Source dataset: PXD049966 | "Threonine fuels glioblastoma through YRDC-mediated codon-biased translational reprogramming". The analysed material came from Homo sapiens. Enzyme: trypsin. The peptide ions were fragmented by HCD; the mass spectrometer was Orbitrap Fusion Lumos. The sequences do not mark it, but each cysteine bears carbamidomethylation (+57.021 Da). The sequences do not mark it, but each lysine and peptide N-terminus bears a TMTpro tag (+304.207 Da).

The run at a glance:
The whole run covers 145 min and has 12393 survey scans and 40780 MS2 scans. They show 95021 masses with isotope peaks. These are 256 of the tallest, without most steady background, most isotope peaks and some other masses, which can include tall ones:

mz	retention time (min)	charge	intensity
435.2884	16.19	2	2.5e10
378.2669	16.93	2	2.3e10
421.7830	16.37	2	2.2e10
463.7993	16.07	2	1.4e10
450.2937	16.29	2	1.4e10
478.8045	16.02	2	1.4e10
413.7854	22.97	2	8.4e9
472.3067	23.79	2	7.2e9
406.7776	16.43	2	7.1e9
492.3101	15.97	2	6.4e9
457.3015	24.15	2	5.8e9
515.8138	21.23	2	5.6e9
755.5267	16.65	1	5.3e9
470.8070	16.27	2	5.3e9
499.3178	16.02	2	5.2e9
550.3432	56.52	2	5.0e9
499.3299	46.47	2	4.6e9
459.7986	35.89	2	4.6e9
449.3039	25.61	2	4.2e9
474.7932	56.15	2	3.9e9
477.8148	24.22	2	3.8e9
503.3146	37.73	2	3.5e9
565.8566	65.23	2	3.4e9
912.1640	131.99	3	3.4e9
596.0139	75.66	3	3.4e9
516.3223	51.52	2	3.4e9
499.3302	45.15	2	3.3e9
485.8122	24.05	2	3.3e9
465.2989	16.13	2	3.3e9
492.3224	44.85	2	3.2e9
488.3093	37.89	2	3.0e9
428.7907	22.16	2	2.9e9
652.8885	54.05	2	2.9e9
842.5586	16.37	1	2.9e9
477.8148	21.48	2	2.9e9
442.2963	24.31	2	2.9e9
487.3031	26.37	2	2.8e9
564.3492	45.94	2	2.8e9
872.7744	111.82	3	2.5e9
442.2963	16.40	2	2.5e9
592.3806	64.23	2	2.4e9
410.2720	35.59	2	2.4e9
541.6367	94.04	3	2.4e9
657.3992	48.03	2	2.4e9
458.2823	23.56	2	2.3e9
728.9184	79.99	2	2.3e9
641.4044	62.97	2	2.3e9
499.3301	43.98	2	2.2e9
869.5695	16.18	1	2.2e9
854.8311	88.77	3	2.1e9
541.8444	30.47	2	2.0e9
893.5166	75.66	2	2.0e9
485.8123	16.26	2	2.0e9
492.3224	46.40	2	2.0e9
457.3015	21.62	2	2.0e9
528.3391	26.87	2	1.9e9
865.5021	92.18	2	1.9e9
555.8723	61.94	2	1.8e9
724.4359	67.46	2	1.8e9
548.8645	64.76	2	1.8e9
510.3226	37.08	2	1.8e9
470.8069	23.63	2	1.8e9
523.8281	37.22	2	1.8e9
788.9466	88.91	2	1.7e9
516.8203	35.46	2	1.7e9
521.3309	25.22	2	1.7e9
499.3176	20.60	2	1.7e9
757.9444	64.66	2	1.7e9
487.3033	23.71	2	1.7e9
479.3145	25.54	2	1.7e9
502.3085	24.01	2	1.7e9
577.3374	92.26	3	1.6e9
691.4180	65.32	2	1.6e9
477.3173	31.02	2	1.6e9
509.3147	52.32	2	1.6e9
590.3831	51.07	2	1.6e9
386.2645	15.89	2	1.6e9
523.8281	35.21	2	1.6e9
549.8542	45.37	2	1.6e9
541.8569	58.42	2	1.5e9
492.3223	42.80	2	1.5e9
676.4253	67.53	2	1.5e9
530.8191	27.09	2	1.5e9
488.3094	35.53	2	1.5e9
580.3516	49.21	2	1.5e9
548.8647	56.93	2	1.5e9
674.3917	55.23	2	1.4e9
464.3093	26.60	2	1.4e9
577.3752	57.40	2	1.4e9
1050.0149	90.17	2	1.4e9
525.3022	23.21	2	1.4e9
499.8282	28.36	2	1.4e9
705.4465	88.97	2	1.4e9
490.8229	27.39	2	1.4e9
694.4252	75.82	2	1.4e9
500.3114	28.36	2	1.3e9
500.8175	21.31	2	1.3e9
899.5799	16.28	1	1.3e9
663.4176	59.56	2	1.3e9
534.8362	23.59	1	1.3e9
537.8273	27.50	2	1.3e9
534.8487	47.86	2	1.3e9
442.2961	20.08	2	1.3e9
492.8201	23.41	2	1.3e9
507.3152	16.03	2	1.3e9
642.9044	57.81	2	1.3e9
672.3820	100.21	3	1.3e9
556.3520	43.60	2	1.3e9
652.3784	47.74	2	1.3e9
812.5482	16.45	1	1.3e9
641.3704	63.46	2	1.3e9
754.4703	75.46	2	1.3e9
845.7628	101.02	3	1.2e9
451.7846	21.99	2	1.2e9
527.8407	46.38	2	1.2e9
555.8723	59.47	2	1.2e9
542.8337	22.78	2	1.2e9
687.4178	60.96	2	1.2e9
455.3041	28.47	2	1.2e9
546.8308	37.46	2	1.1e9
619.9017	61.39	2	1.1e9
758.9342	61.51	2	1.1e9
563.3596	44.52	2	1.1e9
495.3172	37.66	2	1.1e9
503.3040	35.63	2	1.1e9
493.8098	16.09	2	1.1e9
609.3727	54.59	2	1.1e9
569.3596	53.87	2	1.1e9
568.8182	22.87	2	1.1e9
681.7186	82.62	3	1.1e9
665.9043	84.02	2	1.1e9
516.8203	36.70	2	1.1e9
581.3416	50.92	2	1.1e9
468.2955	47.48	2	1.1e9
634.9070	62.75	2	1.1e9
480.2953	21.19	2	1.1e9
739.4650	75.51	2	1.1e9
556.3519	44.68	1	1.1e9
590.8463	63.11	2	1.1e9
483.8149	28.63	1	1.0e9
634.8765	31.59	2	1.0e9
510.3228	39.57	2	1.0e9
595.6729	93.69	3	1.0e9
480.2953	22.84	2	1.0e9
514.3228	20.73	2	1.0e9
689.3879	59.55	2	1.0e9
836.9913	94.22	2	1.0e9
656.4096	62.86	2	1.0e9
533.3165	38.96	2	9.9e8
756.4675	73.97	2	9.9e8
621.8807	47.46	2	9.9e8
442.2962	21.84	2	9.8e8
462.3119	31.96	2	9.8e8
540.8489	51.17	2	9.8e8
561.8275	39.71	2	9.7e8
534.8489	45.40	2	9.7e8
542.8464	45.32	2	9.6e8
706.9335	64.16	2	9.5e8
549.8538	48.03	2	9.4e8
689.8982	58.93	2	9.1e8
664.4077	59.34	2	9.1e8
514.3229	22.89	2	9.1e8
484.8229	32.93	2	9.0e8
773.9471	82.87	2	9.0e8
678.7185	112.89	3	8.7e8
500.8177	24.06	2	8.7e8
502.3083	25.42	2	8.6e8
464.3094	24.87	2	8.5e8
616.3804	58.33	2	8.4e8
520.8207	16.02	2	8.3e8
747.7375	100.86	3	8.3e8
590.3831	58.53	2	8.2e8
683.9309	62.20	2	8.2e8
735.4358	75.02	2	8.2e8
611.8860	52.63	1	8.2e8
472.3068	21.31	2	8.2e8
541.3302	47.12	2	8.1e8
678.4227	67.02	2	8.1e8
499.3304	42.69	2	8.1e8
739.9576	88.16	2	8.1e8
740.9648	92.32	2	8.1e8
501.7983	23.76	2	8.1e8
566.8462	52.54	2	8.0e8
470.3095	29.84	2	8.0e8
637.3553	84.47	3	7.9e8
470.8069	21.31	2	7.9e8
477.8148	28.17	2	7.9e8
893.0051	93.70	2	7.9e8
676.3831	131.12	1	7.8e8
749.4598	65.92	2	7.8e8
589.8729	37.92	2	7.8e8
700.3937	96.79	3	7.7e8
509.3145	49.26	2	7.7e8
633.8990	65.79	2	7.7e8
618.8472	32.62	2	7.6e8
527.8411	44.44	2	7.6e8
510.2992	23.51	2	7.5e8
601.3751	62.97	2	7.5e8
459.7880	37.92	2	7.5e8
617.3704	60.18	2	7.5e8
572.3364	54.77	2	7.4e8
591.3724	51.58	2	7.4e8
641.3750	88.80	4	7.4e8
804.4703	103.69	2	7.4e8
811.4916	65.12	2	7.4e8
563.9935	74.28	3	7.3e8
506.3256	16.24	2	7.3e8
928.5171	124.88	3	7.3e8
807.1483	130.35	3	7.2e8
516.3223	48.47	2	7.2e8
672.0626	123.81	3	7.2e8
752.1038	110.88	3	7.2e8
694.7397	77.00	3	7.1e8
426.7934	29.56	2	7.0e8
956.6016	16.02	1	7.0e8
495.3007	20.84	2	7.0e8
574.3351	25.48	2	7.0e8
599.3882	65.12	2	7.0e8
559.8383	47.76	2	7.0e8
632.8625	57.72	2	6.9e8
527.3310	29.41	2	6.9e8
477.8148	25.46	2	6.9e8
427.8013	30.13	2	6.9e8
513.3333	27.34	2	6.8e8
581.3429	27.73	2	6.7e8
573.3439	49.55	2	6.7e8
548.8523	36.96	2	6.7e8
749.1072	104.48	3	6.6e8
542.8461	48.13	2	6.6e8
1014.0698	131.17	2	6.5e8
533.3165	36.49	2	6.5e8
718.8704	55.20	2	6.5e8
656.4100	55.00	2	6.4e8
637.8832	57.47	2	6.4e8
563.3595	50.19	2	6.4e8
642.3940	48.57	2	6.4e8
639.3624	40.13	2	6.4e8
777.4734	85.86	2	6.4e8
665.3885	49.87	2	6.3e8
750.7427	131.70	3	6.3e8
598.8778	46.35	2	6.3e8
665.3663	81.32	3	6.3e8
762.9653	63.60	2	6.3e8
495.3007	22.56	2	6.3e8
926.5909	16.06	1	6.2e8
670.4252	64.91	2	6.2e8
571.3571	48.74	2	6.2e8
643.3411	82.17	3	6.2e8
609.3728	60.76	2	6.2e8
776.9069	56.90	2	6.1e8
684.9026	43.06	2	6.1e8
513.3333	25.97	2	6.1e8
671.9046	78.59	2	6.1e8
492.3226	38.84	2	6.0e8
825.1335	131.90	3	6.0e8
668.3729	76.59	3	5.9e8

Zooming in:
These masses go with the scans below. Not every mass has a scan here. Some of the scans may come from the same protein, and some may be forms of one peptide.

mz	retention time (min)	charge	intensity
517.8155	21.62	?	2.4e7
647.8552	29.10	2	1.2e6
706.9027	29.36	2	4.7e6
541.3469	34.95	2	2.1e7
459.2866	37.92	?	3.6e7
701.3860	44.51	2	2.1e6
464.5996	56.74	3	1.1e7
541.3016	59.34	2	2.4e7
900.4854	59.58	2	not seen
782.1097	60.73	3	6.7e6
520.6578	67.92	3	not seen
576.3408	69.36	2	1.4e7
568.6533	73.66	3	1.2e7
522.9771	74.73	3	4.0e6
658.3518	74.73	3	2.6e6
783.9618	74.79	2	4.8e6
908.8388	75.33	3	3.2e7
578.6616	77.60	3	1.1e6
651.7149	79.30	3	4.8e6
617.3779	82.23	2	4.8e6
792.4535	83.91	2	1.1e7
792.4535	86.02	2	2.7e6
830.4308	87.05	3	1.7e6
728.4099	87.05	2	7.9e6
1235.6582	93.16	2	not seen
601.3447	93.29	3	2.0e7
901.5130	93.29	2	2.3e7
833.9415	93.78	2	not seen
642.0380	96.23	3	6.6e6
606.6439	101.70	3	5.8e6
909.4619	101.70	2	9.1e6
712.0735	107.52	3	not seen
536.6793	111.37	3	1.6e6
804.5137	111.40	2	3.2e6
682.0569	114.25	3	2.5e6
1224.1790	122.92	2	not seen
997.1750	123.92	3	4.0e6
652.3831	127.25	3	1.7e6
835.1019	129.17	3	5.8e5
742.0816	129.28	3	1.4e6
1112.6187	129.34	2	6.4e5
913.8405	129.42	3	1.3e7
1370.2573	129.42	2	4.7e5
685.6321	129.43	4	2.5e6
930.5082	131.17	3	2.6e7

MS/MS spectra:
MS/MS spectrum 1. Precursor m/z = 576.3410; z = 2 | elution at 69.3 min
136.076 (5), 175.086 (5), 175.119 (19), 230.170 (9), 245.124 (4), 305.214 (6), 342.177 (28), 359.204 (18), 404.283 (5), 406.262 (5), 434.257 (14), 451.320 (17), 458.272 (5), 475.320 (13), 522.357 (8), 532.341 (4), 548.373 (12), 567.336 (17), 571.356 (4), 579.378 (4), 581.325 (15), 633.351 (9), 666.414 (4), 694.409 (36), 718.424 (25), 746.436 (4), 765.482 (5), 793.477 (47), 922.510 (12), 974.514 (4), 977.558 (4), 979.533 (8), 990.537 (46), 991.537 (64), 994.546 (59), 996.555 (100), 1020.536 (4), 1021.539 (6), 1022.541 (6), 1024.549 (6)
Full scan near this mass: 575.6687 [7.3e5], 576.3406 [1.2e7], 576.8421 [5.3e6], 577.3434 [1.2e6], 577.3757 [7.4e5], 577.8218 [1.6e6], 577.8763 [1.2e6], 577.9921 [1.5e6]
Peaks accounted for:
175.12 y1
359.20 y3
458.27 y4
571.36 y5
718.42 y6
434.26 b1
581.33 b2
694.41 b3
793.48 b4
977.56 b6
245.12 y2-NH3
342.18 y3-NH3
406.26 a1
666.41 a3
765.48 a4
567.34 prec-H2O++
305.21 whole tag
Putative peptide: EFLVPSR
Confidence in the match: secure, 99%
Protein: Aspartate--tRNA ligase, mitochondrial (DARS2, Q6PI48)

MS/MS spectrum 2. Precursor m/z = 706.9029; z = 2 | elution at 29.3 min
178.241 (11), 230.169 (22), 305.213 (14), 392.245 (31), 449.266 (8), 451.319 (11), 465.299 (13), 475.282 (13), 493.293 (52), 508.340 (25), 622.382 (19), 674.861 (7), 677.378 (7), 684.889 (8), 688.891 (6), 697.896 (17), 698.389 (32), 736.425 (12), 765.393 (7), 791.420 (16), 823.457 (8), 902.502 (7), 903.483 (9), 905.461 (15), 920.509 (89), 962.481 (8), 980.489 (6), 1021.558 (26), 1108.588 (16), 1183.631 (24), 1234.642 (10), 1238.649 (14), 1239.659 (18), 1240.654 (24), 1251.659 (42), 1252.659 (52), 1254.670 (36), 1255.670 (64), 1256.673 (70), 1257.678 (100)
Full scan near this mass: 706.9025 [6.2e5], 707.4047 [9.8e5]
Peaks accounted for:
451.32 y1
508.34 y2
622.38 y3
736.43 y4
823.46 y5
920.51 y6
1021.56 y7
392.25 b1
493.29 b2
677.38 b4
791.42 b5
905.46 b6
962.48 b7
902.50 y6-H2O
903.48 y6-NH3
475.28 b2-H2O
465.30 a2
697.90 prec-H2O++
698.39 prec-NH3++
305.21 whole tag
Putative peptide: STPSNNGK
Confidence in the match: secure, 99%
Protein: BSD domain-containing protein 1 (BSDC1, Q9NW68)

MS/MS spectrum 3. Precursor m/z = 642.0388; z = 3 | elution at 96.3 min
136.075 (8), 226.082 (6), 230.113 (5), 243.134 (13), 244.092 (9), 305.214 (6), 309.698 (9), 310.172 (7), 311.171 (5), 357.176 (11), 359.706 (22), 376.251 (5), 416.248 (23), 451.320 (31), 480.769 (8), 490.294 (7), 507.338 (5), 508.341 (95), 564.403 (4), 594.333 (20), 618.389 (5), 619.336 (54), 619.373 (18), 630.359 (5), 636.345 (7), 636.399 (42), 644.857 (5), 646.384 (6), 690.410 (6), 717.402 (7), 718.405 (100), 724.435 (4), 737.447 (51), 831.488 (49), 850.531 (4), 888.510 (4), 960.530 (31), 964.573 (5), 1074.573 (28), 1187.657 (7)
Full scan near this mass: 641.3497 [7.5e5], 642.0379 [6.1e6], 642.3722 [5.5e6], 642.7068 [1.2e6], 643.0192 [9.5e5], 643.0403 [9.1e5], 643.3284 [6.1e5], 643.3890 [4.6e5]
Peaks accounted for:
451.32 y1
508.34 y2
636.40 y3
737.45 y4
850.53 y5
964.57 y6
376.25 b1
490.29 b2
619.34 b3
718.41 b4
831.49 b5
960.53 b6
1074.57 b7
1187.66 b8
618.39 y3-H2O
619.37 y3-NH3
690.41 a4
226.08 internal NE-H2O
230.11 internal TQ
243.13 internal LE
244.09 internal NE
357.18 internal LEN
305.21 whole tag
Putative peptide: ANEVLENLTQGK
Confidence in the match: secure, 99%
Protein: Trafficking protein particle complex subunit 11 (TRAPPC11, Q7Z392)

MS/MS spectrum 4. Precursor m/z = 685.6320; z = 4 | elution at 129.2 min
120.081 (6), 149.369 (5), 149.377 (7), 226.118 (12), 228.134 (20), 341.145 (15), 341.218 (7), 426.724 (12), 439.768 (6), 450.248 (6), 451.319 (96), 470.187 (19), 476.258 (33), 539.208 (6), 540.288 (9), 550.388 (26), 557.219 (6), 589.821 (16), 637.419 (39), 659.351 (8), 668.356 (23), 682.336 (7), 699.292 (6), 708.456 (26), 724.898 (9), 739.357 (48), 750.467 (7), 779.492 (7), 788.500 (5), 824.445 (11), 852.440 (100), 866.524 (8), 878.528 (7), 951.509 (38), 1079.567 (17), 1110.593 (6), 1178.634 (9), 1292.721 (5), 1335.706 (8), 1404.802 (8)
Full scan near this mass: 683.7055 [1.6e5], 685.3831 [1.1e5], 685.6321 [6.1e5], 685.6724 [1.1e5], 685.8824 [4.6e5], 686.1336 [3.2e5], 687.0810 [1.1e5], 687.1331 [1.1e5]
Peaks accounted for:
451.32 y1
550.39 y2
637.42 y3
708.46 y4
779.49 y5
866.52 y6
1110.59 y8
1335.71 y10
668.36 y10++
724.90 y11++
682.34 b3
739.36 b4
852.44 b5
951.51 b6
1079.57 b7
1178.63 b8
1404.80 b10
659.35 y10-H2O++
824.45 a5
226.12 internal PQ
228.13 internal VQ
341.15 internal PQD
341.22 internal LVQ
470.19 internal PQDE
557.22 internal PQDES
120.08 imm(F)
Putative peptide: DFDGLVQVIIPQDESAASVK
Confidence in the match: secure, 99%
Protein: Aspartate--tRNA ligase, mitochondrial (DARS2, Q6PI48)

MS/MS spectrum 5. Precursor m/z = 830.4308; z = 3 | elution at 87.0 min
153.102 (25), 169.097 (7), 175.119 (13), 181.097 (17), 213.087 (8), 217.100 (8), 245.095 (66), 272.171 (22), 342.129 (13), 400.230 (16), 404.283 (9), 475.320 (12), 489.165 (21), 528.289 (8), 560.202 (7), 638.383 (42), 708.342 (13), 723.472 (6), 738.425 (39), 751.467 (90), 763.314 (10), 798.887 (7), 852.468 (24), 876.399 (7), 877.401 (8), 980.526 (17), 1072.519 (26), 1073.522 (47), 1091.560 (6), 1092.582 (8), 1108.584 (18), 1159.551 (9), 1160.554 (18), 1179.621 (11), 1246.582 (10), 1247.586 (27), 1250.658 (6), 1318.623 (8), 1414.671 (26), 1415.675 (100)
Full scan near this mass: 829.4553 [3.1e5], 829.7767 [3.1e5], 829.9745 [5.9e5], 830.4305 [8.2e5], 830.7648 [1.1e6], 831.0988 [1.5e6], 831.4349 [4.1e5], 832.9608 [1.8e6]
Peaks accounted for:
175.12 y1
272.17 y2
400.23 y3
528.29 y4
738.43 y6
852.47 y7
980.53 y8
1108.58 y9
1179.62 y10
1250.66 y11
404.28 b1
475.32 b2
638.38 b3
751.47 b4
1092.58 b7
1091.56 y9-NH3
723.47 a4
213.09 internal PD
342.13 internal PDE
489.17 internal PDEM[Oxidation]
560.20 internal PDEM[Oxidation]A
Putative peptide: VAYIPDEM[Oxidation]AAQQNPLQQPR
Confidence in the match: secure, 99%
Protein: Insulin-like growth factor 2 mRNA-binding protein 3 (IGF2BP3, O00425)

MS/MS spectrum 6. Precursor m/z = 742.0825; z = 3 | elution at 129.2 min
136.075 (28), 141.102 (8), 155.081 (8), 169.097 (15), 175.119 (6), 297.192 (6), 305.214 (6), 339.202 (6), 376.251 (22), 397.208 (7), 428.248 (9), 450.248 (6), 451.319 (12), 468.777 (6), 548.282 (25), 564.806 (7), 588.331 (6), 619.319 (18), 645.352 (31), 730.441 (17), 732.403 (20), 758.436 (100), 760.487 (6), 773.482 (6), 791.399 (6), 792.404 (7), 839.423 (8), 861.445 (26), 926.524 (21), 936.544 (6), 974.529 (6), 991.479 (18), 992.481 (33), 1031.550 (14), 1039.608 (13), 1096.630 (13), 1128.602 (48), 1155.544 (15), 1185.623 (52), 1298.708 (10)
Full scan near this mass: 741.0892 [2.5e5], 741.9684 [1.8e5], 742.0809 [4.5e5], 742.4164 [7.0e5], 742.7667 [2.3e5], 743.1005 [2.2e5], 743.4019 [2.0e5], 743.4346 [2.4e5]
Peaks accounted for:
175.12 y1
548.28 y4
619.32 y5
732.40 y6
861.45 y7
974.53 y8
1031.55 y9
1128.60 y10
564.81 y10++
1185.62 y11
1298.71 y12
376.25 b1
588.33 b3
645.35 b4
758.44 b5
926.52 b7
1039.61 b8
1096.63 b9
730.44 a5
141.10 internal PA-CO
155.08 internal GP
169.10 internal PA
339.20 internal GLPA
397.21 internal PGLE
305.21 whole tag
Putative peptide: APDGLPALGPGLELAPFER
Confidence in the match: secure, 99%
Protein: Glycoprotein endo-alpha-1,2-mannosidase-like protein (MANEAL, Q5VSG8)

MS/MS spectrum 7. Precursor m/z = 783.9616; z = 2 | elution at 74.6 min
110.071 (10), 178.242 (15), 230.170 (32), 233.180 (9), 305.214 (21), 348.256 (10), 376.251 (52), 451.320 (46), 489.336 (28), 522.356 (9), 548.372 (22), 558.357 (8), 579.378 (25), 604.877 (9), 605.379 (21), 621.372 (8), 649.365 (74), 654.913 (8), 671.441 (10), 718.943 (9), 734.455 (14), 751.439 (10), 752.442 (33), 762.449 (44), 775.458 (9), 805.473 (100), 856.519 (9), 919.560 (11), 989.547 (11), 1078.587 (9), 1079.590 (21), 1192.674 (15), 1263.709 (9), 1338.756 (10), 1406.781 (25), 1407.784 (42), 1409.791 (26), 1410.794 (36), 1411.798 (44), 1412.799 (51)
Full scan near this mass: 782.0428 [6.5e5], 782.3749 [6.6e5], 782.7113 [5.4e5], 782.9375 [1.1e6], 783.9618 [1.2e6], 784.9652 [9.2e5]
Peaks accounted for:
451.32 y1
522.36 y2
579.38 y3
805.47 y5
1078.59 y7
376.25 b1
489.34 b2
649.37 b3
762.45 b4
348.26 a1
621.37 a3
734.46 a4
305.21 whole tag
Putative peptide: AICIPEGAK
Confidence in the match: secure, 99%
Protein: Aspartate--tRNA ligase, mitochondrial (DARS2, Q6PI48)

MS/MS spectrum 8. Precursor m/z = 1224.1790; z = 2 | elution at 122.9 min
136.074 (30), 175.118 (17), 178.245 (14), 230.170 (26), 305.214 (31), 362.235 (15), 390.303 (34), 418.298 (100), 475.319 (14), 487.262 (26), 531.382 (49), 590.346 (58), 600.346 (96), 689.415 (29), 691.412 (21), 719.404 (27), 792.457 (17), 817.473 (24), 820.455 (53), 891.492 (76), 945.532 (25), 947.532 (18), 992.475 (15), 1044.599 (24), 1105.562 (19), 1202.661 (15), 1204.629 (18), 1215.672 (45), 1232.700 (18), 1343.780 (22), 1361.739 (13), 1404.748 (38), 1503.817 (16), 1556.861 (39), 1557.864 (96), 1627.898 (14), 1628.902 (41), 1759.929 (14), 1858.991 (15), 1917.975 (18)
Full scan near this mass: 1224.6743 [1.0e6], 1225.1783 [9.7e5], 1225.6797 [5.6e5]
Peaks accounted for:
175.12 y1
719.40 y7
1556.86 y15
1627.90 y16
418.30 b1
531.38 b2
691.41 b3
820.46 b4
891.49 b5
390.30 a1
792.46 a4
1215.67 prec-NH3++
305.21 whole tag
Putative peptide: ILCEAPVESVVQVSGTVISR
Confidence in the match: probable, 90%
Protein: Aspartate--tRNA ligase, mitochondrial (DARS2, Q6PI48)

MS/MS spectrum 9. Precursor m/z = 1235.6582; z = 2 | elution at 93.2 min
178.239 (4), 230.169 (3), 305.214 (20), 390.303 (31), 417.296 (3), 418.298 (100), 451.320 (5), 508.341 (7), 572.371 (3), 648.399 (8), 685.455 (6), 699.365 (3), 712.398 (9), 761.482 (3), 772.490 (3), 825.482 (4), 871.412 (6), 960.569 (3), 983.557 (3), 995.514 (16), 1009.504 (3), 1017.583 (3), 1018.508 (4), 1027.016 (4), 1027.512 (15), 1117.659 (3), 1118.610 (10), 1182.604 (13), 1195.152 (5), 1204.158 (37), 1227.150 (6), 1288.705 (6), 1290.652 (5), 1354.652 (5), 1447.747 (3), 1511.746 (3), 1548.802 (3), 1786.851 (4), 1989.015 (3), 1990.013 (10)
Peaks accounted for:
451.32 y1
508.34 y2
712.40 y4
825.48 y5
1182.60 y9
1354.65 y11
1027.02 y19++
418.30 b1
572.37 b3
685.46 b4
772.49 b5
960.57 b7
1017.58 b8
1288.71 b11
648.40 y4-CH4SO
761.48 y5-CH4SO
1118.61 y9-CH4SO
1290.65 y11-CH4SO
1989.02 y19-CH4SO
1018.51 y19-NH3++
390.30 a1
1227.15 prec-NH3++
305.21 whole tag
Putative peptide: IPGISSTGVGDGGNELGM[Oxidation]GK
Confidence in the match: secure, 99%
Protein: D-glutamate cyclase, mitochondrial (DGLUCY, Q7Z3D6)

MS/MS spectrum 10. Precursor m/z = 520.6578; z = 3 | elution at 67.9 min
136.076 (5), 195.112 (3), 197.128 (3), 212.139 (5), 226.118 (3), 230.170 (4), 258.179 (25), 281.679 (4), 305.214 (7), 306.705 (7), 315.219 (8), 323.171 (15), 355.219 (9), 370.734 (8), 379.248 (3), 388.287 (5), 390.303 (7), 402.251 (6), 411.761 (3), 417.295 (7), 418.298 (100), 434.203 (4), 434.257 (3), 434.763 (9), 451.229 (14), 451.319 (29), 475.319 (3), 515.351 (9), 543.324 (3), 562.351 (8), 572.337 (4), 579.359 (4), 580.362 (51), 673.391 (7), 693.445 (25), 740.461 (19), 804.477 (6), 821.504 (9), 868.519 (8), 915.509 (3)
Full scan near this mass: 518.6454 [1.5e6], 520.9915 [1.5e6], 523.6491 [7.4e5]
Peaks accounted for: none
Putative peptide: unassigned

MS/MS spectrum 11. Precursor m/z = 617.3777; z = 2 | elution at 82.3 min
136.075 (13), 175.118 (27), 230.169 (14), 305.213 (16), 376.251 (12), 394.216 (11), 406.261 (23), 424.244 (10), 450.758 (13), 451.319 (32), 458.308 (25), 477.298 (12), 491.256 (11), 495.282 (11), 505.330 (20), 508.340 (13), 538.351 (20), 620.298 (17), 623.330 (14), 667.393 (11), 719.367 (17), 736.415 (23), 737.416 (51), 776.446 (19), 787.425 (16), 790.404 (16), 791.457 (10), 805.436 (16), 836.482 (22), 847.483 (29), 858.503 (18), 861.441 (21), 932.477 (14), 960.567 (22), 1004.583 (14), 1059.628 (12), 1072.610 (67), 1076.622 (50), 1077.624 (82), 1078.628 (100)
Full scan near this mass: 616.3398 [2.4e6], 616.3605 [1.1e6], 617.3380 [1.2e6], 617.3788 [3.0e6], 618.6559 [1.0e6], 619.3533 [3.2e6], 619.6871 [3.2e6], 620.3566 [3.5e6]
Peaks accounted for:
175.12 y1
458.31 y4
858.50 y8
376.25 b1
776.45 b5
847.48 b6
960.57 b7
1059.63 b8
305.21 whole tag
Putative peptide: AGTLEALVR
Confidence in the match: secure, 98%
Protein: Ral guanine nucleotide dissociation stimulator-like 2 (RGL2, O15211)

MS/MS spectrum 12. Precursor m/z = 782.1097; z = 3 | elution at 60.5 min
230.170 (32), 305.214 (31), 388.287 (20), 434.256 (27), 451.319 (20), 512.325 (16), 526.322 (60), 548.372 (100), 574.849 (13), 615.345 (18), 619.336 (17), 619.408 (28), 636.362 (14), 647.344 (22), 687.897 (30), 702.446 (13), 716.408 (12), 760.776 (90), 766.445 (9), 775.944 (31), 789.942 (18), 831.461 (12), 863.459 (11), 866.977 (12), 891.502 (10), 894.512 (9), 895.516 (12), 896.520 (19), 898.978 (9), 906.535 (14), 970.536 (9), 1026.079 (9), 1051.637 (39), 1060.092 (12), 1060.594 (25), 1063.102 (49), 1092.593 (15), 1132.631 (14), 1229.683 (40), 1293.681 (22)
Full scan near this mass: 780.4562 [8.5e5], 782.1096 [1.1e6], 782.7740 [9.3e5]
Peaks accounted for:
451.32 y1
548.37 y2
619.41 y3
766.45 y4
970.54 y6
1293.68 y9
647.34 y9++
434.26 b1
619.34 b3
1051.64 b4
526.32 b4++
574.85 b5++
687.90 b7++
716.41 b8++
789.94 b9++
863.46 b10++
898.98 b11++
702.45 y4-CH4SO
906.54 y6-CH4SO
1132.63 y8-CH4SO
1229.68 y9-CH4SO
615.35 y9-CH4SO++
760.78 prec-CH4SO+++
305.21 whole tag
Putative peptide: EGQKPPEGFM[Oxidation]APK
Confidence in the match: secure, 99%
Protein: Bifunctional 3'-phosphoadenosine 5'-phosphosulfate synthase 1 (PAPSS1, O43252)

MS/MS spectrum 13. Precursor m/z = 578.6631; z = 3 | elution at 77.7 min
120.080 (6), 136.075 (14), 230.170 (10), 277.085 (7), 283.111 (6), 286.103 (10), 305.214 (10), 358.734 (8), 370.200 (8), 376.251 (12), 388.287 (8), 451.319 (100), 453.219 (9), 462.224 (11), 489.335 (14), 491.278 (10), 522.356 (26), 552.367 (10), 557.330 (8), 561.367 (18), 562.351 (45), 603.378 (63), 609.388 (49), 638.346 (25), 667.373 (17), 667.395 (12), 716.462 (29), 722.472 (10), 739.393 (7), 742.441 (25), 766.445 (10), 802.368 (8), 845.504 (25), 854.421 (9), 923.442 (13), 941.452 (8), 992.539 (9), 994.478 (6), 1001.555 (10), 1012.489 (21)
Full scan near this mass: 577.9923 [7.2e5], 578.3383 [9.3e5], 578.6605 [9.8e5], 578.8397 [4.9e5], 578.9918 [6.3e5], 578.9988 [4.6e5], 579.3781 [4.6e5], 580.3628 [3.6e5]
Peaks accounted for:
451.32 y1
742.44 y3
376.25 b1
489.34 b2
603.38 b3
716.46 b4
845.50 b5
992.54 b6
561.37 y2-H2O
562.35 y2-NH3
557.33 prec-CH4SO+++
277.09 internal EM[Oxidation]
136.08 imm(Y)
305.21 whole tag
Putative peptide: AINIEM[Oxidation]YQK
Confidence in the match: secure, 99%
Protein: RUN and FYVE domain-containing protein 2 (RUFY2, Q8WXA3)

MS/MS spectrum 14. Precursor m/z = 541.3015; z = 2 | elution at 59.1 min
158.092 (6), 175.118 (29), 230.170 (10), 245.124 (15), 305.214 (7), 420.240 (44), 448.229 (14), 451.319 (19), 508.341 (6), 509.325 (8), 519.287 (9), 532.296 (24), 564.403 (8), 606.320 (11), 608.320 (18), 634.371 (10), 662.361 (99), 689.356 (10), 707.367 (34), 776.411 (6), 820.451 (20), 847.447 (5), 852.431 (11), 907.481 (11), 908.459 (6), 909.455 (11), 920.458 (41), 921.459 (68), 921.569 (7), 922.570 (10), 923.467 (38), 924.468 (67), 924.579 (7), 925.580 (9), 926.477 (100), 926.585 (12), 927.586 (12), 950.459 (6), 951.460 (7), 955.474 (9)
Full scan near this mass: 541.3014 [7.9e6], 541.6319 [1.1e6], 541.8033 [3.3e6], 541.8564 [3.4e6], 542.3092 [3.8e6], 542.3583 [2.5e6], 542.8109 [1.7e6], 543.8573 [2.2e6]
Peaks accounted for: none
Putative peptide: no reliable match

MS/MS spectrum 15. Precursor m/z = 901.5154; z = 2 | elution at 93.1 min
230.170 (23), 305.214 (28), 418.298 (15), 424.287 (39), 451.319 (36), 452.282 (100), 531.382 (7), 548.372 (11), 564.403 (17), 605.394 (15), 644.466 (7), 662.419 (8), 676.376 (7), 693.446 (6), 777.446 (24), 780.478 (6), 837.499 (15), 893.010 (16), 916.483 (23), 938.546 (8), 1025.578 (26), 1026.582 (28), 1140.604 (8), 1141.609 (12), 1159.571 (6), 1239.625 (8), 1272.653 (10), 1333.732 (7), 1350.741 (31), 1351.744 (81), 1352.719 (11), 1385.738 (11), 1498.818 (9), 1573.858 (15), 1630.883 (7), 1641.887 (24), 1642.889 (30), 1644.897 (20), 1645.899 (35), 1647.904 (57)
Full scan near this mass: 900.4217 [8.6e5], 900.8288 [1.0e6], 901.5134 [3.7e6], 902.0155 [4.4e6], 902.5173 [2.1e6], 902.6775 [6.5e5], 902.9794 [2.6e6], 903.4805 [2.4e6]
Peaks accounted for:
451.32 y1
564.40 y2
693.45 y3
780.48 y4
837.50 y5
938.55 y6
1025.58 y7
1140.60 y8
1350.74 y10
452.28 b1
662.42 b3
777.45 b4
424.29 a1
305.21 whole tag
1026.58 y7 isotope
Putative peptide: FPLDSTGSELK
Confidence in the match: secure, 99%
Protein: Ubiquitin domain-containing protein UBFD1 (UBFD1, O14562)

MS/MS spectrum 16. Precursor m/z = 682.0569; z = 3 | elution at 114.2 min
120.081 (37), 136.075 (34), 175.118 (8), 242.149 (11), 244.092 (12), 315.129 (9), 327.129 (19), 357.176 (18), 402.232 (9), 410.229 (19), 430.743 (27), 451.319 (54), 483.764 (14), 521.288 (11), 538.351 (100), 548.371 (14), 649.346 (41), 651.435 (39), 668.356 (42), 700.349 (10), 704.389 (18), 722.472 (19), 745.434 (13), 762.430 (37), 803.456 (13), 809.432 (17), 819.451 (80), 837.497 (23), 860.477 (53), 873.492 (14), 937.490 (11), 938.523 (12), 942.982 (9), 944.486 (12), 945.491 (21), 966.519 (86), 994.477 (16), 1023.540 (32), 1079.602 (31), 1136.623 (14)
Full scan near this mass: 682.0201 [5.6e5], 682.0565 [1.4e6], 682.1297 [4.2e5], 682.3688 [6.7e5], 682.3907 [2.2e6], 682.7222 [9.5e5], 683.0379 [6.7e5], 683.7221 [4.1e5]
Peaks accounted for:
451.32 y1
538.35 y2
651.44 y3
722.47 y4
837.50 y5
649.35 b3
762.43 b4
819.45 b5
966.52 b6
1079.60 b7
938.52 a6
242.15 internal LQ
244.09 internal QD
315.13 internal QDA
357.18 internal LQD
120.08 imm(F)
Putative peptide: NTEIGFLQDALSK
Confidence in the match: secure, 99%
Protein: Aspartate--tRNA ligase, mitochondrial (DARS2, Q6PI48)

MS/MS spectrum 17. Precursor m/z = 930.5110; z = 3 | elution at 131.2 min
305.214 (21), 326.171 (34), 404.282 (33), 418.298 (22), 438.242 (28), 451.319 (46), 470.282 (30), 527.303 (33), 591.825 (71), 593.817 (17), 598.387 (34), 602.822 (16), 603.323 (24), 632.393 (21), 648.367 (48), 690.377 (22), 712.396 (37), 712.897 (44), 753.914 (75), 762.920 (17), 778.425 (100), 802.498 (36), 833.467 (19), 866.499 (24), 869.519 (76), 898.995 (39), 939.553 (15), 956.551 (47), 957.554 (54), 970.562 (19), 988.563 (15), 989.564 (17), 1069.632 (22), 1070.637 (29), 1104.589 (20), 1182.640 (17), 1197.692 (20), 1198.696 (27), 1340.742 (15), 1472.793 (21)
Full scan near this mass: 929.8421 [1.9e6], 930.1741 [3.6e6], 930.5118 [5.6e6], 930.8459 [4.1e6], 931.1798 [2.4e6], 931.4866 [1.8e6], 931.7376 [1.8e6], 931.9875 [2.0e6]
Peaks accounted for:
451.32 y1
598.39 y2
418.30 b1
305.21 whole tag
Putative peptide: LYIGNLSENAAPSDLESIFK
Confidence in the match: uncertain, 60%
Protein: Insulin-like growth factor 2 mRNA-binding protein 3 (IGF2BP3, O00425), if the peptide is right

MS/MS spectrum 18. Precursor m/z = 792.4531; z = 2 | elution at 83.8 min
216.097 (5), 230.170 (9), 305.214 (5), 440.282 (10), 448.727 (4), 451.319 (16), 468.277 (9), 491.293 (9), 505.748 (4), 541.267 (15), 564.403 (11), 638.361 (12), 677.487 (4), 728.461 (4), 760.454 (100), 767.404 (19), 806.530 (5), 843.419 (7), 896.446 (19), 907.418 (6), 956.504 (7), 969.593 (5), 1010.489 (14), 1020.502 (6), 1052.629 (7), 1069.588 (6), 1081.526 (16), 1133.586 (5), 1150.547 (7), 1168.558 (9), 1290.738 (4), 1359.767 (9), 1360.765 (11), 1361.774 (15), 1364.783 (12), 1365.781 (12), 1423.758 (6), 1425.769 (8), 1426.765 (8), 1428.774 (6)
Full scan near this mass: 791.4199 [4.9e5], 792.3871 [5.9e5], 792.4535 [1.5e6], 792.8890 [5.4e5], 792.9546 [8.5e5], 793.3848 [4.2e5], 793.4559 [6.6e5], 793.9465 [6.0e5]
Peaks accounted for:
451.32 y1
564.40 y2
677.49 y3
806.53 y4
969.59 y5
468.28 b1
907.42 b4
1020.50 b5
1133.59 b6
1052.63 y6-CH4SO
843.42 b4-CH4SO
956.50 b5-CH4SO
1069.59 b6-CH4SO
440.28 a1
760.45 prec-CH4SO++
305.21 whole tag
Putative peptide: YM[Oxidation]YELLK
Confidence in the match: favoured, 75%
Competing matches: YM[Oxidation]YEILK [outside chance, 25%]
The I/L forms fit the peaks equally well.
Protein: Casein kinase II subunit alpha (CSNK2A1, P68400) (or a close relative)

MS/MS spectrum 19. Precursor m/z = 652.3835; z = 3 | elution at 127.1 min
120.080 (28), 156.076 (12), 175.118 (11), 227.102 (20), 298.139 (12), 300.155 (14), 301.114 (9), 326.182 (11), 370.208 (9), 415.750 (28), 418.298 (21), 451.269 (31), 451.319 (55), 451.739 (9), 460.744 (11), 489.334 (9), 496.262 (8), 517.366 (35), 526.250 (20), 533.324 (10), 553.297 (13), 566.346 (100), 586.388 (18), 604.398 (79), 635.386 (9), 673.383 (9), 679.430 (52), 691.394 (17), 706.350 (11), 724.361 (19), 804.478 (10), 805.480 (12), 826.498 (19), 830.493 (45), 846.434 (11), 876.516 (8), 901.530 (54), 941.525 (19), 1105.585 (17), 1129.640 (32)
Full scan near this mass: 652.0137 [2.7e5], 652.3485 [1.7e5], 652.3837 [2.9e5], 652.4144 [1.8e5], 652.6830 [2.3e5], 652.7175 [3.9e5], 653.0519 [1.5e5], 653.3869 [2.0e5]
Peaks accounted for:
451.32 y1
566.35 y2
679.43 y3
826.50 y4
941.53 y5
418.30 b1
517.37 b2
604.40 b3
830.49 b5
901.53 b6
1129.64 b8
586.39 b3-H2O
227.10 internal PE
298.14 internal PEA
300.16 internal ALD
526.25 internal PEALD
120.08 imm(F)
Putative peptide: LVSPEALDFLDK
Confidence in the match: secure, 99%
Protein: Casein kinase II subunit alpha (CSNK2A1, P68400) (or a close relative)

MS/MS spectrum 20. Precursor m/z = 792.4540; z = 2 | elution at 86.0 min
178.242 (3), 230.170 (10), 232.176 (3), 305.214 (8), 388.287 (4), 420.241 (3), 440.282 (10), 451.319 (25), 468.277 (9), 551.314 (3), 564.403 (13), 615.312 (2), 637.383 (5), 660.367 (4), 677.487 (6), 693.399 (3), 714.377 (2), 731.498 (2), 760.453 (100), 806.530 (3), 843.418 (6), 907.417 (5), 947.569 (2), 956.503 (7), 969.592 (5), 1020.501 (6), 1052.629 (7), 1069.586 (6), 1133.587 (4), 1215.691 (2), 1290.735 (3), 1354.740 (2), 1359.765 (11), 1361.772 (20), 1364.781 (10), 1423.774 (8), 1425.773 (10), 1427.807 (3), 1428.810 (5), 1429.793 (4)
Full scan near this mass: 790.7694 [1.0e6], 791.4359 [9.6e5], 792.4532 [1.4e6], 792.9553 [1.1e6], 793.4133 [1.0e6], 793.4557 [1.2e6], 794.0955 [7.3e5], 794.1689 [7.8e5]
Peaks accounted for:
451.32 y1
564.40 y2
677.49 y3
806.53 y4
969.59 y5
468.28 b1
615.31 b2
907.42 b4
1020.50 b5
1133.59 b6
1052.63 y6-CH4SO
551.31 b2-CH4SO
714.38 b3-CH4SO
843.42 b4-CH4SO
956.50 b5-CH4SO
1069.59 b6-CH4SO
440.28 a1
760.45 prec-CH4SO++
305.21 whole tag
Putative peptide: YM[Oxidation]YELLK
Confidence in the match: favoured, 75%
Competing matches: YM[Oxidation]YEILK [outside chance, 25%]
The I/L forms fit the peaks equally well.
Protein: Casein kinase II subunit alpha (CSNK2A1, P68400) (or a close relative)

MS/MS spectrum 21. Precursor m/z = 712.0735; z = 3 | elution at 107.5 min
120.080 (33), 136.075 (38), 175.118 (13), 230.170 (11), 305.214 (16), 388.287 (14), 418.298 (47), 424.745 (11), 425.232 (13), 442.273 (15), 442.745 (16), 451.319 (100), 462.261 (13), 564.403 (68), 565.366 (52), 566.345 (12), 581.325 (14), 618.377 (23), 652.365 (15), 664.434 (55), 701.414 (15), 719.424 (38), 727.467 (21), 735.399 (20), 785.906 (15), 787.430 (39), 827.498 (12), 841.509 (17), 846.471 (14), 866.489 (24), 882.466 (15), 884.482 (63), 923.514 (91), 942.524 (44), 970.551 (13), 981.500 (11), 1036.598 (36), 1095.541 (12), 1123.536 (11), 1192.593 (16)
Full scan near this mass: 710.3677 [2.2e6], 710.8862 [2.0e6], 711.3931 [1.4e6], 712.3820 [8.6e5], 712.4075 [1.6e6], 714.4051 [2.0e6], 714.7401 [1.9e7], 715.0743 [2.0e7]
Peaks accounted for:
451.32 y1
564.40 y2
727.47 y3
841.51 y4
970.55 y5
418.30 b1
618.38 b3
719.42 b4
866.49 b5
923.51 b6
1036.60 b7
701.41 b4-H2O
120.08 imm(F)
136.08 imm(Y)
305.21 whole tag
Putative peptide: IAETFGLQENYIK
Confidence in the match: secure, 99%
Protein: NEDD8 ultimate buster 1 (NUB1, Q9Y5A7)

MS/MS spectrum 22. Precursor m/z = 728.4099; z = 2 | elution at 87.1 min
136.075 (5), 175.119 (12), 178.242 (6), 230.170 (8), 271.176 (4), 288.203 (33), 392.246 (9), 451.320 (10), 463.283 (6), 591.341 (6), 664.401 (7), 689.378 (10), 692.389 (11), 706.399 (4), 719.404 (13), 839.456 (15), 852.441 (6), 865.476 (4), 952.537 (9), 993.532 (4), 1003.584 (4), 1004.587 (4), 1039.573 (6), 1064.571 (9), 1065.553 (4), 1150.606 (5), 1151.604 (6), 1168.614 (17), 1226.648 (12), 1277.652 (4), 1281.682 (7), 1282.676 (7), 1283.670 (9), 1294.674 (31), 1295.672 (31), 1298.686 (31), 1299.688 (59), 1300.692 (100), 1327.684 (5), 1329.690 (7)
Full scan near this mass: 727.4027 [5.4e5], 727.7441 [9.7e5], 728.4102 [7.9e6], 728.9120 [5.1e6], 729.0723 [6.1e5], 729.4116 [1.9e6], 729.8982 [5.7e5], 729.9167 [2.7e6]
Peaks accounted for:
175.12 y1
288.20 y2
865.48 y7
993.53 y8
1064.57 y9
392.25 b1
463.28 b2
591.34 b3
692.39 b4
839.46 b5
952.54 b6
1039.57 b7
1168.61 b8
271.18 y2-NH3
1150.61 b8-H2O
719.40 prec-H2O++
1151.60 b8-H2O isotope
Putative peptide: SAQTFLSEIR
Confidence in the match: secure, 99%
Protein: Single-stranded DNA-binding protein 2 (SSBP2, P81877) (or a close relative)

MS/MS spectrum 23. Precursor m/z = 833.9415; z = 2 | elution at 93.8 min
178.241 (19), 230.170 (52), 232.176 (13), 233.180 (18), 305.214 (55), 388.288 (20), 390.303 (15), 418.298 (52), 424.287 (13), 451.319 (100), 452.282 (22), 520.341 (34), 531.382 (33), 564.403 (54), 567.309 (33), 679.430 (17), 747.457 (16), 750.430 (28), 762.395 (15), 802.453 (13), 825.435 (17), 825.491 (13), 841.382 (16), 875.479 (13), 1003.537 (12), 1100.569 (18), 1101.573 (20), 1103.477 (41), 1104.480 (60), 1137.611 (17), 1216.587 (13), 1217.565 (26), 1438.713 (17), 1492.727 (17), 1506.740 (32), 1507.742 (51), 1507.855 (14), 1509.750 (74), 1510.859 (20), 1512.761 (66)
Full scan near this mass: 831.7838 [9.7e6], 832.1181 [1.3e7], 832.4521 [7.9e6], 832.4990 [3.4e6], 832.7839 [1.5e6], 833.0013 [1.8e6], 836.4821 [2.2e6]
Peaks accounted for:
451.32 y1
564.40 y2
679.43 y3
1100.57 y6
452.28 b1
567.31 b2
841.38 b4
1103.48 b6
424.29 a1
305.21 whole tag
1101.57 y6 isotope
Putative peptide: FDCNFDLK
Confidence in the match: secure, 99%
Protein: E3 ubiquitin-protein ligase RNF167 (RNF167, Q9H6Y7)

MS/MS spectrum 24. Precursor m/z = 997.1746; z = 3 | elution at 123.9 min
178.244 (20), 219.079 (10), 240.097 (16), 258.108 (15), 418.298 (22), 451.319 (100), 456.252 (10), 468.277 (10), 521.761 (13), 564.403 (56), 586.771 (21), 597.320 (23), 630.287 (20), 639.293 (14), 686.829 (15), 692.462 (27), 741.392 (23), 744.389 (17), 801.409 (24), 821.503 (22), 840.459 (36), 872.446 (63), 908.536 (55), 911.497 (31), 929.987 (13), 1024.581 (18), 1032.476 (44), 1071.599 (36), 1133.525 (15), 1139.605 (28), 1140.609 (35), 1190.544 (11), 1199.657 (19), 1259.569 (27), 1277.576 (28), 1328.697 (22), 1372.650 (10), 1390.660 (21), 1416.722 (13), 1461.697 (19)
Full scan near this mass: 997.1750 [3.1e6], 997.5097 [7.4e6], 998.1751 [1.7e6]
Peaks accounted for:
451.32 y1
564.40 y2
692.46 y3
821.50 y4
908.54 y5
1071.60 y6
1199.66 y7
1328.70 y8
468.28 b1
597.32 b2
744.39 b3
801.41 b4
872.45 b5
1032.48 b6
1133.53 b7
1190.54 b8
1277.58 b9
1390.66 b10
1461.70 b11
1259.57 b9-H2O
1372.65 b10-H2O
240.10 internal EQ-H2O
258.11 internal EQ
Putative peptide: YEFGACTGSLASLEQYSEQLK
Confidence in the match: secure, 99%
Protein: D-glutamate cyclase, mitochondrial (DGLUCY, Q7Z3D6)

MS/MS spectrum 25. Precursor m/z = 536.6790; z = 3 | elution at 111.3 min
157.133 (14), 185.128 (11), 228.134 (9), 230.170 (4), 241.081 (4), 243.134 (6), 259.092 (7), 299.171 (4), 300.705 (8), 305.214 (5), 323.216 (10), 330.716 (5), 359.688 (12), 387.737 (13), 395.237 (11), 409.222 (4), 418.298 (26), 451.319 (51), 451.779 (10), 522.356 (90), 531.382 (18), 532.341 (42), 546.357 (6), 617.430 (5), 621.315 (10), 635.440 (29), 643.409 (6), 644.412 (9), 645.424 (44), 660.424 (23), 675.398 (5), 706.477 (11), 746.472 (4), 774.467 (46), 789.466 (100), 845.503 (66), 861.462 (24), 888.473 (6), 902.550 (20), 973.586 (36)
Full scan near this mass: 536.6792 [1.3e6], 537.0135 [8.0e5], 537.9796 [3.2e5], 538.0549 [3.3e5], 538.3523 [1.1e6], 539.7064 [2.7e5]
Peaks accounted for:
451.32 y1
522.36 y2
635.44 y3
706.48 y4
418.30 b1
531.38 b2
660.42 b3
789.47 b4
902.55 b5
973.59 b6
617.43 y3-H2O
157.13 internal LA-CO
185.13 internal LA
241.08 internal EE-H2O
243.13 internal IE
259.09 internal EE
305.21 whole tag
Putative peptide: LIEELAIAK
Confidence in the match: secure, 99%
Protein: RUN and FYVE domain-containing protein 2 (RUFY2, Q8WXA3)

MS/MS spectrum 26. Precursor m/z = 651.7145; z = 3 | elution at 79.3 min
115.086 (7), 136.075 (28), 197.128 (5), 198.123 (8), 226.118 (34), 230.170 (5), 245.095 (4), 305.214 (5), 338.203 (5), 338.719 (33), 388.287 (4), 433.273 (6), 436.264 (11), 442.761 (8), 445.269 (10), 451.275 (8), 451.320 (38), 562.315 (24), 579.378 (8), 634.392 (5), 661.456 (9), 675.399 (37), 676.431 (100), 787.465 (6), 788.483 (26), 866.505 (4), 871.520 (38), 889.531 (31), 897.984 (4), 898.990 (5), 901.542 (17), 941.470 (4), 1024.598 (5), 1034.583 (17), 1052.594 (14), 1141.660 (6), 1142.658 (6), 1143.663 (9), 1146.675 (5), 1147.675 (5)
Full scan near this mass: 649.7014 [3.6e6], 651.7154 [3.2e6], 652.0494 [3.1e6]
Peaks accounted for:
451.32 y1
579.38 y2
676.43 y3
338.72 y3++
901.54 y5
451.28 y5++
433.27 b1
562.32 b2
675.40 b3
788.48 b4
889.53 b5
1052.59 b6
787.47 y4-NH3
442.76 y5-NH3++
871.52 b5-H2O
1034.58 b6-H2O
1024.60 a6
198.12 internal PQ-CO
226.12 internal PQ
136.08 imm(Y)
305.21 whole tag
Putative peptide: QELITYPQPQK
Confidence in the match: secure, 99%
Protein: RNA-binding protein 6 (RBM6, P78332)

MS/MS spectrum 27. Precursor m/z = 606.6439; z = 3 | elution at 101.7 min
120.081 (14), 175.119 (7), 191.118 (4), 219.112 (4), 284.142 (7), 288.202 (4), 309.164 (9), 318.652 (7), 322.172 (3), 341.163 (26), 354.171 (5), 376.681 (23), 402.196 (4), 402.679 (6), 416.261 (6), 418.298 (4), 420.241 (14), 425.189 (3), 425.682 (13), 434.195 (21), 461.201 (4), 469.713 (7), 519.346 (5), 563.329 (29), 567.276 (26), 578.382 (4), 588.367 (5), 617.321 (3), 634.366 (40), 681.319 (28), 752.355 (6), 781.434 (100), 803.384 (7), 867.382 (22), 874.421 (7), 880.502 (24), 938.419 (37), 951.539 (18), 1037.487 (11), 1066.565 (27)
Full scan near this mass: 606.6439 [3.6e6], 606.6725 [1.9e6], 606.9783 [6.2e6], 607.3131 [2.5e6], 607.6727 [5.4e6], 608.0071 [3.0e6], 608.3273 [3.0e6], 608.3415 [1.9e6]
Peaks accounted for:
175.12 y1
288.20 y2
416.26 y3
563.33 y4
634.37 y5
781.43 y6
880.50 y7
951.54 y8
1066.57 y9
420.24 b1
567.28 b2
681.32 b3
752.36 b4
867.38 b5
938.42 b6
1037.49 b7
617.32 y11-H2O++
803.38 b5-CH4SO
874.42 b6-CH4SO
191.12 internal FA-CO
219.11 internal FA
120.08 imm(F)
Putative peptide: DM[Oxidation]NADAVFAFQLR
Confidence in the match: secure, 99%
Protein: Bifunctional 3'-phosphoadenosine 5'-phosphosulfate synthase 1 (PAPSS1, O43252)

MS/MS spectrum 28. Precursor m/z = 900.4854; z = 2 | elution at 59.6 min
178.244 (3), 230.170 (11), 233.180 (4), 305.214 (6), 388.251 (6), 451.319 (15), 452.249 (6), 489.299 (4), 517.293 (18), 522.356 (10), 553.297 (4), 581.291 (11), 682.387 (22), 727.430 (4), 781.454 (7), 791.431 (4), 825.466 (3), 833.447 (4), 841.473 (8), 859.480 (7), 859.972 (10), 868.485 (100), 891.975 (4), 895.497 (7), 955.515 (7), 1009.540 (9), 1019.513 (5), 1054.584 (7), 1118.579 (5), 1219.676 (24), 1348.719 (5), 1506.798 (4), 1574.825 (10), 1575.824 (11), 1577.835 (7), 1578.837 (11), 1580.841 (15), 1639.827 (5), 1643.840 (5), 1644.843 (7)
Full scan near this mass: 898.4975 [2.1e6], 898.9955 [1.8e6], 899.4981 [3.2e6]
Peaks accounted for:
451.32 y1
522.36 y2
682.39 y3
781.45 y4
895.50 y5
1009.54 y6
1219.68 y8
1348.72 y9
452.25 b1
581.29 b2
791.43 b4
1019.51 b6
1118.58 b7
517.29 b2-CH4SO
727.43 b4-CH4SO
841.47 b5-CH4SO
955.52 b6-CH4SO
1054.58 b7-CH4SO
553.30 a2
868.49 prec-CH4SO++
891.98 prec-NH3++
305.21 whole tag
Putative peptide: M[Oxidation]EPLNNVCAK
Confidence in the match: secure, 99%
Protein: Chloride channel CLIC-like protein 1 (CLCC1, Q96S66)

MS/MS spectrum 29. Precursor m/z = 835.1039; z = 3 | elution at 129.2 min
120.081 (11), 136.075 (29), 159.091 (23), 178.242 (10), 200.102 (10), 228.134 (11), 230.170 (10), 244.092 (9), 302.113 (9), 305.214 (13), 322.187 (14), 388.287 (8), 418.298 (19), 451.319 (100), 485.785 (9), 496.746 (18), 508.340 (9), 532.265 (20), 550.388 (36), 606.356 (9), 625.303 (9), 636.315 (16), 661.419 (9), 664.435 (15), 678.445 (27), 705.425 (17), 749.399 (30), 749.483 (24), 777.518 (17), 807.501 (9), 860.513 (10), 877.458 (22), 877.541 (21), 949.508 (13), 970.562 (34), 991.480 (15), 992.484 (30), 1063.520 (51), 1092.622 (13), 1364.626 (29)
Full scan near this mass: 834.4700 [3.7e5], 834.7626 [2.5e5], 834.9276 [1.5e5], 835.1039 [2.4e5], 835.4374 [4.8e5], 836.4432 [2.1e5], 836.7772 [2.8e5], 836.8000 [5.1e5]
Peaks accounted for:
451.32 y1
550.39 y2
678.45 y3
749.48 y4
877.54 y5
636.32 b3
749.40 b4
877.46 b5
992.48 b6
1063.52 b7
1364.63 b9
661.42 y3-NH3
860.51 y5-NH3
200.10 internal QA
228.13 internal VQ
244.09 internal QD
302.11 internal WD
136.08 imm(Y)
159.09 imm(W)
305.21 whole tag
Putative peptide: EDSLQDAWDYVQAQVK
Confidence in the match: secure, 99%
Protein: CD82 antigen (CD82, P27701)

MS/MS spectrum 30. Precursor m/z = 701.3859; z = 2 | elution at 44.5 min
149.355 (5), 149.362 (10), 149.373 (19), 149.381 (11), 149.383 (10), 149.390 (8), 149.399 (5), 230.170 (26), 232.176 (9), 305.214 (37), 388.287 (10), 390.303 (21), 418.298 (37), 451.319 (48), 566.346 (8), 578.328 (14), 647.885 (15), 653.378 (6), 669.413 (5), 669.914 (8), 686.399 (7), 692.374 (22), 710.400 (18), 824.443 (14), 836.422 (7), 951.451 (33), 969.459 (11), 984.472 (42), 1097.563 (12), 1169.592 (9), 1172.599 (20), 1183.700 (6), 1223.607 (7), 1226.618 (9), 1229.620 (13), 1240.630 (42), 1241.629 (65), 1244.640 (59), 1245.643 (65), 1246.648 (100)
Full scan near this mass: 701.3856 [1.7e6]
Peaks accounted for:
451.32 y1
566.35 y2
653.38 y3
710.40 y4
824.44 y5
984.47 y6
418.30 b1
578.33 b2
692.37 b3
836.42 b5
951.45 b6
390.30 a1
305.21 whole tag
Putative peptide: LCNGSDK
Confidence in the match: secure, 99%
Protein: Oxysterol-binding protein-related protein 5 (OSBPL5, Q9H0X9)

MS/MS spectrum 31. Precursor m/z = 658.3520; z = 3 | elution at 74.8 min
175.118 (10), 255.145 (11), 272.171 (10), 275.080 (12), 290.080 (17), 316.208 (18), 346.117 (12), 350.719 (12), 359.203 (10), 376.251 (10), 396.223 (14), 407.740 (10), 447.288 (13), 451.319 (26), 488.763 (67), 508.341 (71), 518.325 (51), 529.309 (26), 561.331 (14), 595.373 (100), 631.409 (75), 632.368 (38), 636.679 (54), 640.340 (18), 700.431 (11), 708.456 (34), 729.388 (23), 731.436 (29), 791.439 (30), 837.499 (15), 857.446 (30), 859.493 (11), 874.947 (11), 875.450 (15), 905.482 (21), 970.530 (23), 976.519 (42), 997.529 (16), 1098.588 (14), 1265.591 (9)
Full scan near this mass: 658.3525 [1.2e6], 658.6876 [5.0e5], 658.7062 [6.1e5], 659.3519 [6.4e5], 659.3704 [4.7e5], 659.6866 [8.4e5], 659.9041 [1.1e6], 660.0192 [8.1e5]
Peaks accounted for:
451.32 y1
508.34 y2
595.37 y3
708.46 y4
837.50 y5
997.53 y6
376.25 b1
447.29 b2
518.33 b3
631.41 b4
791.44 b5
905.48 b6
976.52 b7
1265.59 b9
275.08 internal CN
290.08 internal CE
346.12 internal CNA
Putative peptide: AAALCNACELSGK
Confidence in the match: secure, 99%
Protein: Trafficking protein particle complex subunit 11 (TRAPPC11, Q7Z392)

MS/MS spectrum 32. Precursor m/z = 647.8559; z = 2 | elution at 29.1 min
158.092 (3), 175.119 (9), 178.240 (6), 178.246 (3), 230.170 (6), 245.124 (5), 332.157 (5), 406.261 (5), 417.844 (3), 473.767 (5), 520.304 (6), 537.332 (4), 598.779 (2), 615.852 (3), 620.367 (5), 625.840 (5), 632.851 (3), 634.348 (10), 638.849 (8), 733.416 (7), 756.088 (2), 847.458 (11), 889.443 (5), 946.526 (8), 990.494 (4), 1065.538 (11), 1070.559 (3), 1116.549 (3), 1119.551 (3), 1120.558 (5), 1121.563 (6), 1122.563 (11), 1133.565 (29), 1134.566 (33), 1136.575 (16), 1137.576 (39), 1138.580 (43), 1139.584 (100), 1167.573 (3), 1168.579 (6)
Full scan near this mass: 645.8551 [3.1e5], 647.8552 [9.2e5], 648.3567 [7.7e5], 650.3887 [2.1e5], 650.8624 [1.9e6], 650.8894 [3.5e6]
Peaks accounted for:
175.12 y1
889.44 y8
406.26 b1
520.30 b2
634.35 b3
733.42 b4
847.46 b5
946.53 b6
158.09 y1-NH3
245.12 y2-NH3
332.16 y3-NH3
638.85 prec-H2O++
Putative peptide: TNNVNVSSR
Confidence in the match: secure, 99%
Protein: Ribonuclease H2 subunit B (RNASEH2B, Q5TBB1)

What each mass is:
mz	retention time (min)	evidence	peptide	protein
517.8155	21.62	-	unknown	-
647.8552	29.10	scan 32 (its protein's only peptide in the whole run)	TNNVNVSSR	RNASEH2B (rests on one peptide)
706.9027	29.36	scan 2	STPSNNGK	BSDC1
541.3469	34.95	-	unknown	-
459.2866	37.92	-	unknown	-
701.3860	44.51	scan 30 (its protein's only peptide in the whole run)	LCNGSDK	OSBPL5 (rests on one peptide)
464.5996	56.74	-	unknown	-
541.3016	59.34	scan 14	unknown	-
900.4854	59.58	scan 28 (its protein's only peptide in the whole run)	M[Oxidation]EPLNNVCAK	CLCC1 (rests on one peptide)
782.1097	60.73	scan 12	EGQKPPEGFM[Oxidation]APK	PAPSS1
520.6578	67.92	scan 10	unknown	-
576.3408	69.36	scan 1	EFLVPSR	DARS2
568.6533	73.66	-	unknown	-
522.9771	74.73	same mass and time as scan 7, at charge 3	AICIPEGAK	DARS2
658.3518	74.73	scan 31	AAALCNACELSGK	TRAPPC11
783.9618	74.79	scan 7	AICIPEGAK	DARS2
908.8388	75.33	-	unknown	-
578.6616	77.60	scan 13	AINIEM[Oxidation]YQK	RUFY2
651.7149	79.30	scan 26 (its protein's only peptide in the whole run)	QELITYPQPQK	RBM6 (rests on one peptide)
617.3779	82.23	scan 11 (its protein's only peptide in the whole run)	AGTLEALVR	RGL2 (rests on one peptide)
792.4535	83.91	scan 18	YM[Oxidation]YELLK (I or L uncertain)	CSNK2A1 (or a close relative)
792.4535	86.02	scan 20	YM[Oxidation]YELLK (I or L uncertain)	CSNK2A1 (or a close relative)
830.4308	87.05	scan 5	VAYIPDEM[Oxidation]AAQQNPLQQPR	IGF2BP3
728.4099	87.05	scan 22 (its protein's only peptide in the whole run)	SAQTFLSEIR	SSBP2 (or a close relative) (rests on one peptide)
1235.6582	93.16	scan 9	IPGISSTGVGDGGNELGM[Oxidation]GK	DGLUCY
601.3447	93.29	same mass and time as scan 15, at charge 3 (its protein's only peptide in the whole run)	FPLDSTGSELK	UBFD1 (rests on one peptide)
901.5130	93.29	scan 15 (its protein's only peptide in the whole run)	FPLDSTGSELK	UBFD1 (rests on one peptide)
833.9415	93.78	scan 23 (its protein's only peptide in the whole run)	FDCNFDLK	RNF167 (rests on one peptide)
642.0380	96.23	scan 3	ANEVLENLTQGK	TRAPPC11
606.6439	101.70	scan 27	DM[Oxidation]NADAVFAFQLR	PAPSS1
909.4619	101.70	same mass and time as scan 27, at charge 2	DM[Oxidation]NADAVFAFQLR	PAPSS1
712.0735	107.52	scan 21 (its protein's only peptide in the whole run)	IAETFGLQENYIK	NUB1 (rests on one peptide)
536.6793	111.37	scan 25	LIEELAIAK	RUFY2
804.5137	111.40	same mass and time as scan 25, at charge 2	LIEELAIAK	RUFY2
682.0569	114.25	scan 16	NTEIGFLQDALSK	DARS2
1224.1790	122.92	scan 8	ILCEAPVESVVQVSGTVISR	DARS2
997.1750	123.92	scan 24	YEFGACTGSLASLEQYSEQLK	DGLUCY
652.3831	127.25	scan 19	LVSPEALDFLDK	CSNK2A1 (or a close relative)
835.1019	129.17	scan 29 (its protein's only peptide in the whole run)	EDSLQDAWDYVQAQVK	CD82 (rests on one peptide)
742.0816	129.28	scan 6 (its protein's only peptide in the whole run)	APDGLPALGPGLELAPFER	MANEAL (rests on one peptide)
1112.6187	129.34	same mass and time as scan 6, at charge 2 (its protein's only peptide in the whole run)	APDGLPALGPGLELAPFER	MANEAL (rests on one peptide)
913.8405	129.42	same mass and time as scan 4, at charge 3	DFDGLVQVIIPQDESAASVK	DARS2
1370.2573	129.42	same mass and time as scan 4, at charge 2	DFDGLVQVIIPQDESAASVK	DARS2
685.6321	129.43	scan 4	DFDGLVQVIIPQDESAASVK	DARS2
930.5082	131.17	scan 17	LYIGNLSENAAPSDLESIFK (uncertain)	IGF2BP3, if the peptide is right

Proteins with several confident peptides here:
- Scans 1, 4, 7, 8 and 16: 5 peptides of Aspartate--tRNA ligase, mitochondrial (DARS2, Q6PI48). These scans cover residues 85-104, 106-125, 225-231, 350-362 and 369-377 of its 645 residues.
- Scans 3 and 31: 2 peptides of Trafficking protein particle complex subunit 11 (TRAPPC11, Q7Z392). These scans cover residues 158-170 and 645-656 of its 1133 residues.
- Scans 9 and 24: 2 peptides of D-glutamate cyclase, mitochondrial (DGLUCY, Q7Z3D6). These scans cover residues 95-115 and 470-489 of its 616 residues.
- Scans 12 and 27: 2 peptides of Bifunctional 3'-phosphoadenosine 5'-phosphosulfate synthase 1 (PAPSS1, O43252). These scans cover residues 409-421 and 597-609 of its 624 residues.
- Scans 13 and 25: 2 peptides of RUN and FYVE domain-containing protein 2 (RUFY2, Q8WXA3). These scans cover residues 237-245 and 359-367 of its 606 residues.
- Scans 18, 19 and 20: 2 peptides of Casein kinase II subunit alpha (CSNK2A1, P68400). These scans cover residues 136-142 and 292-303 of its 391 residues. Each could also come from a close relative.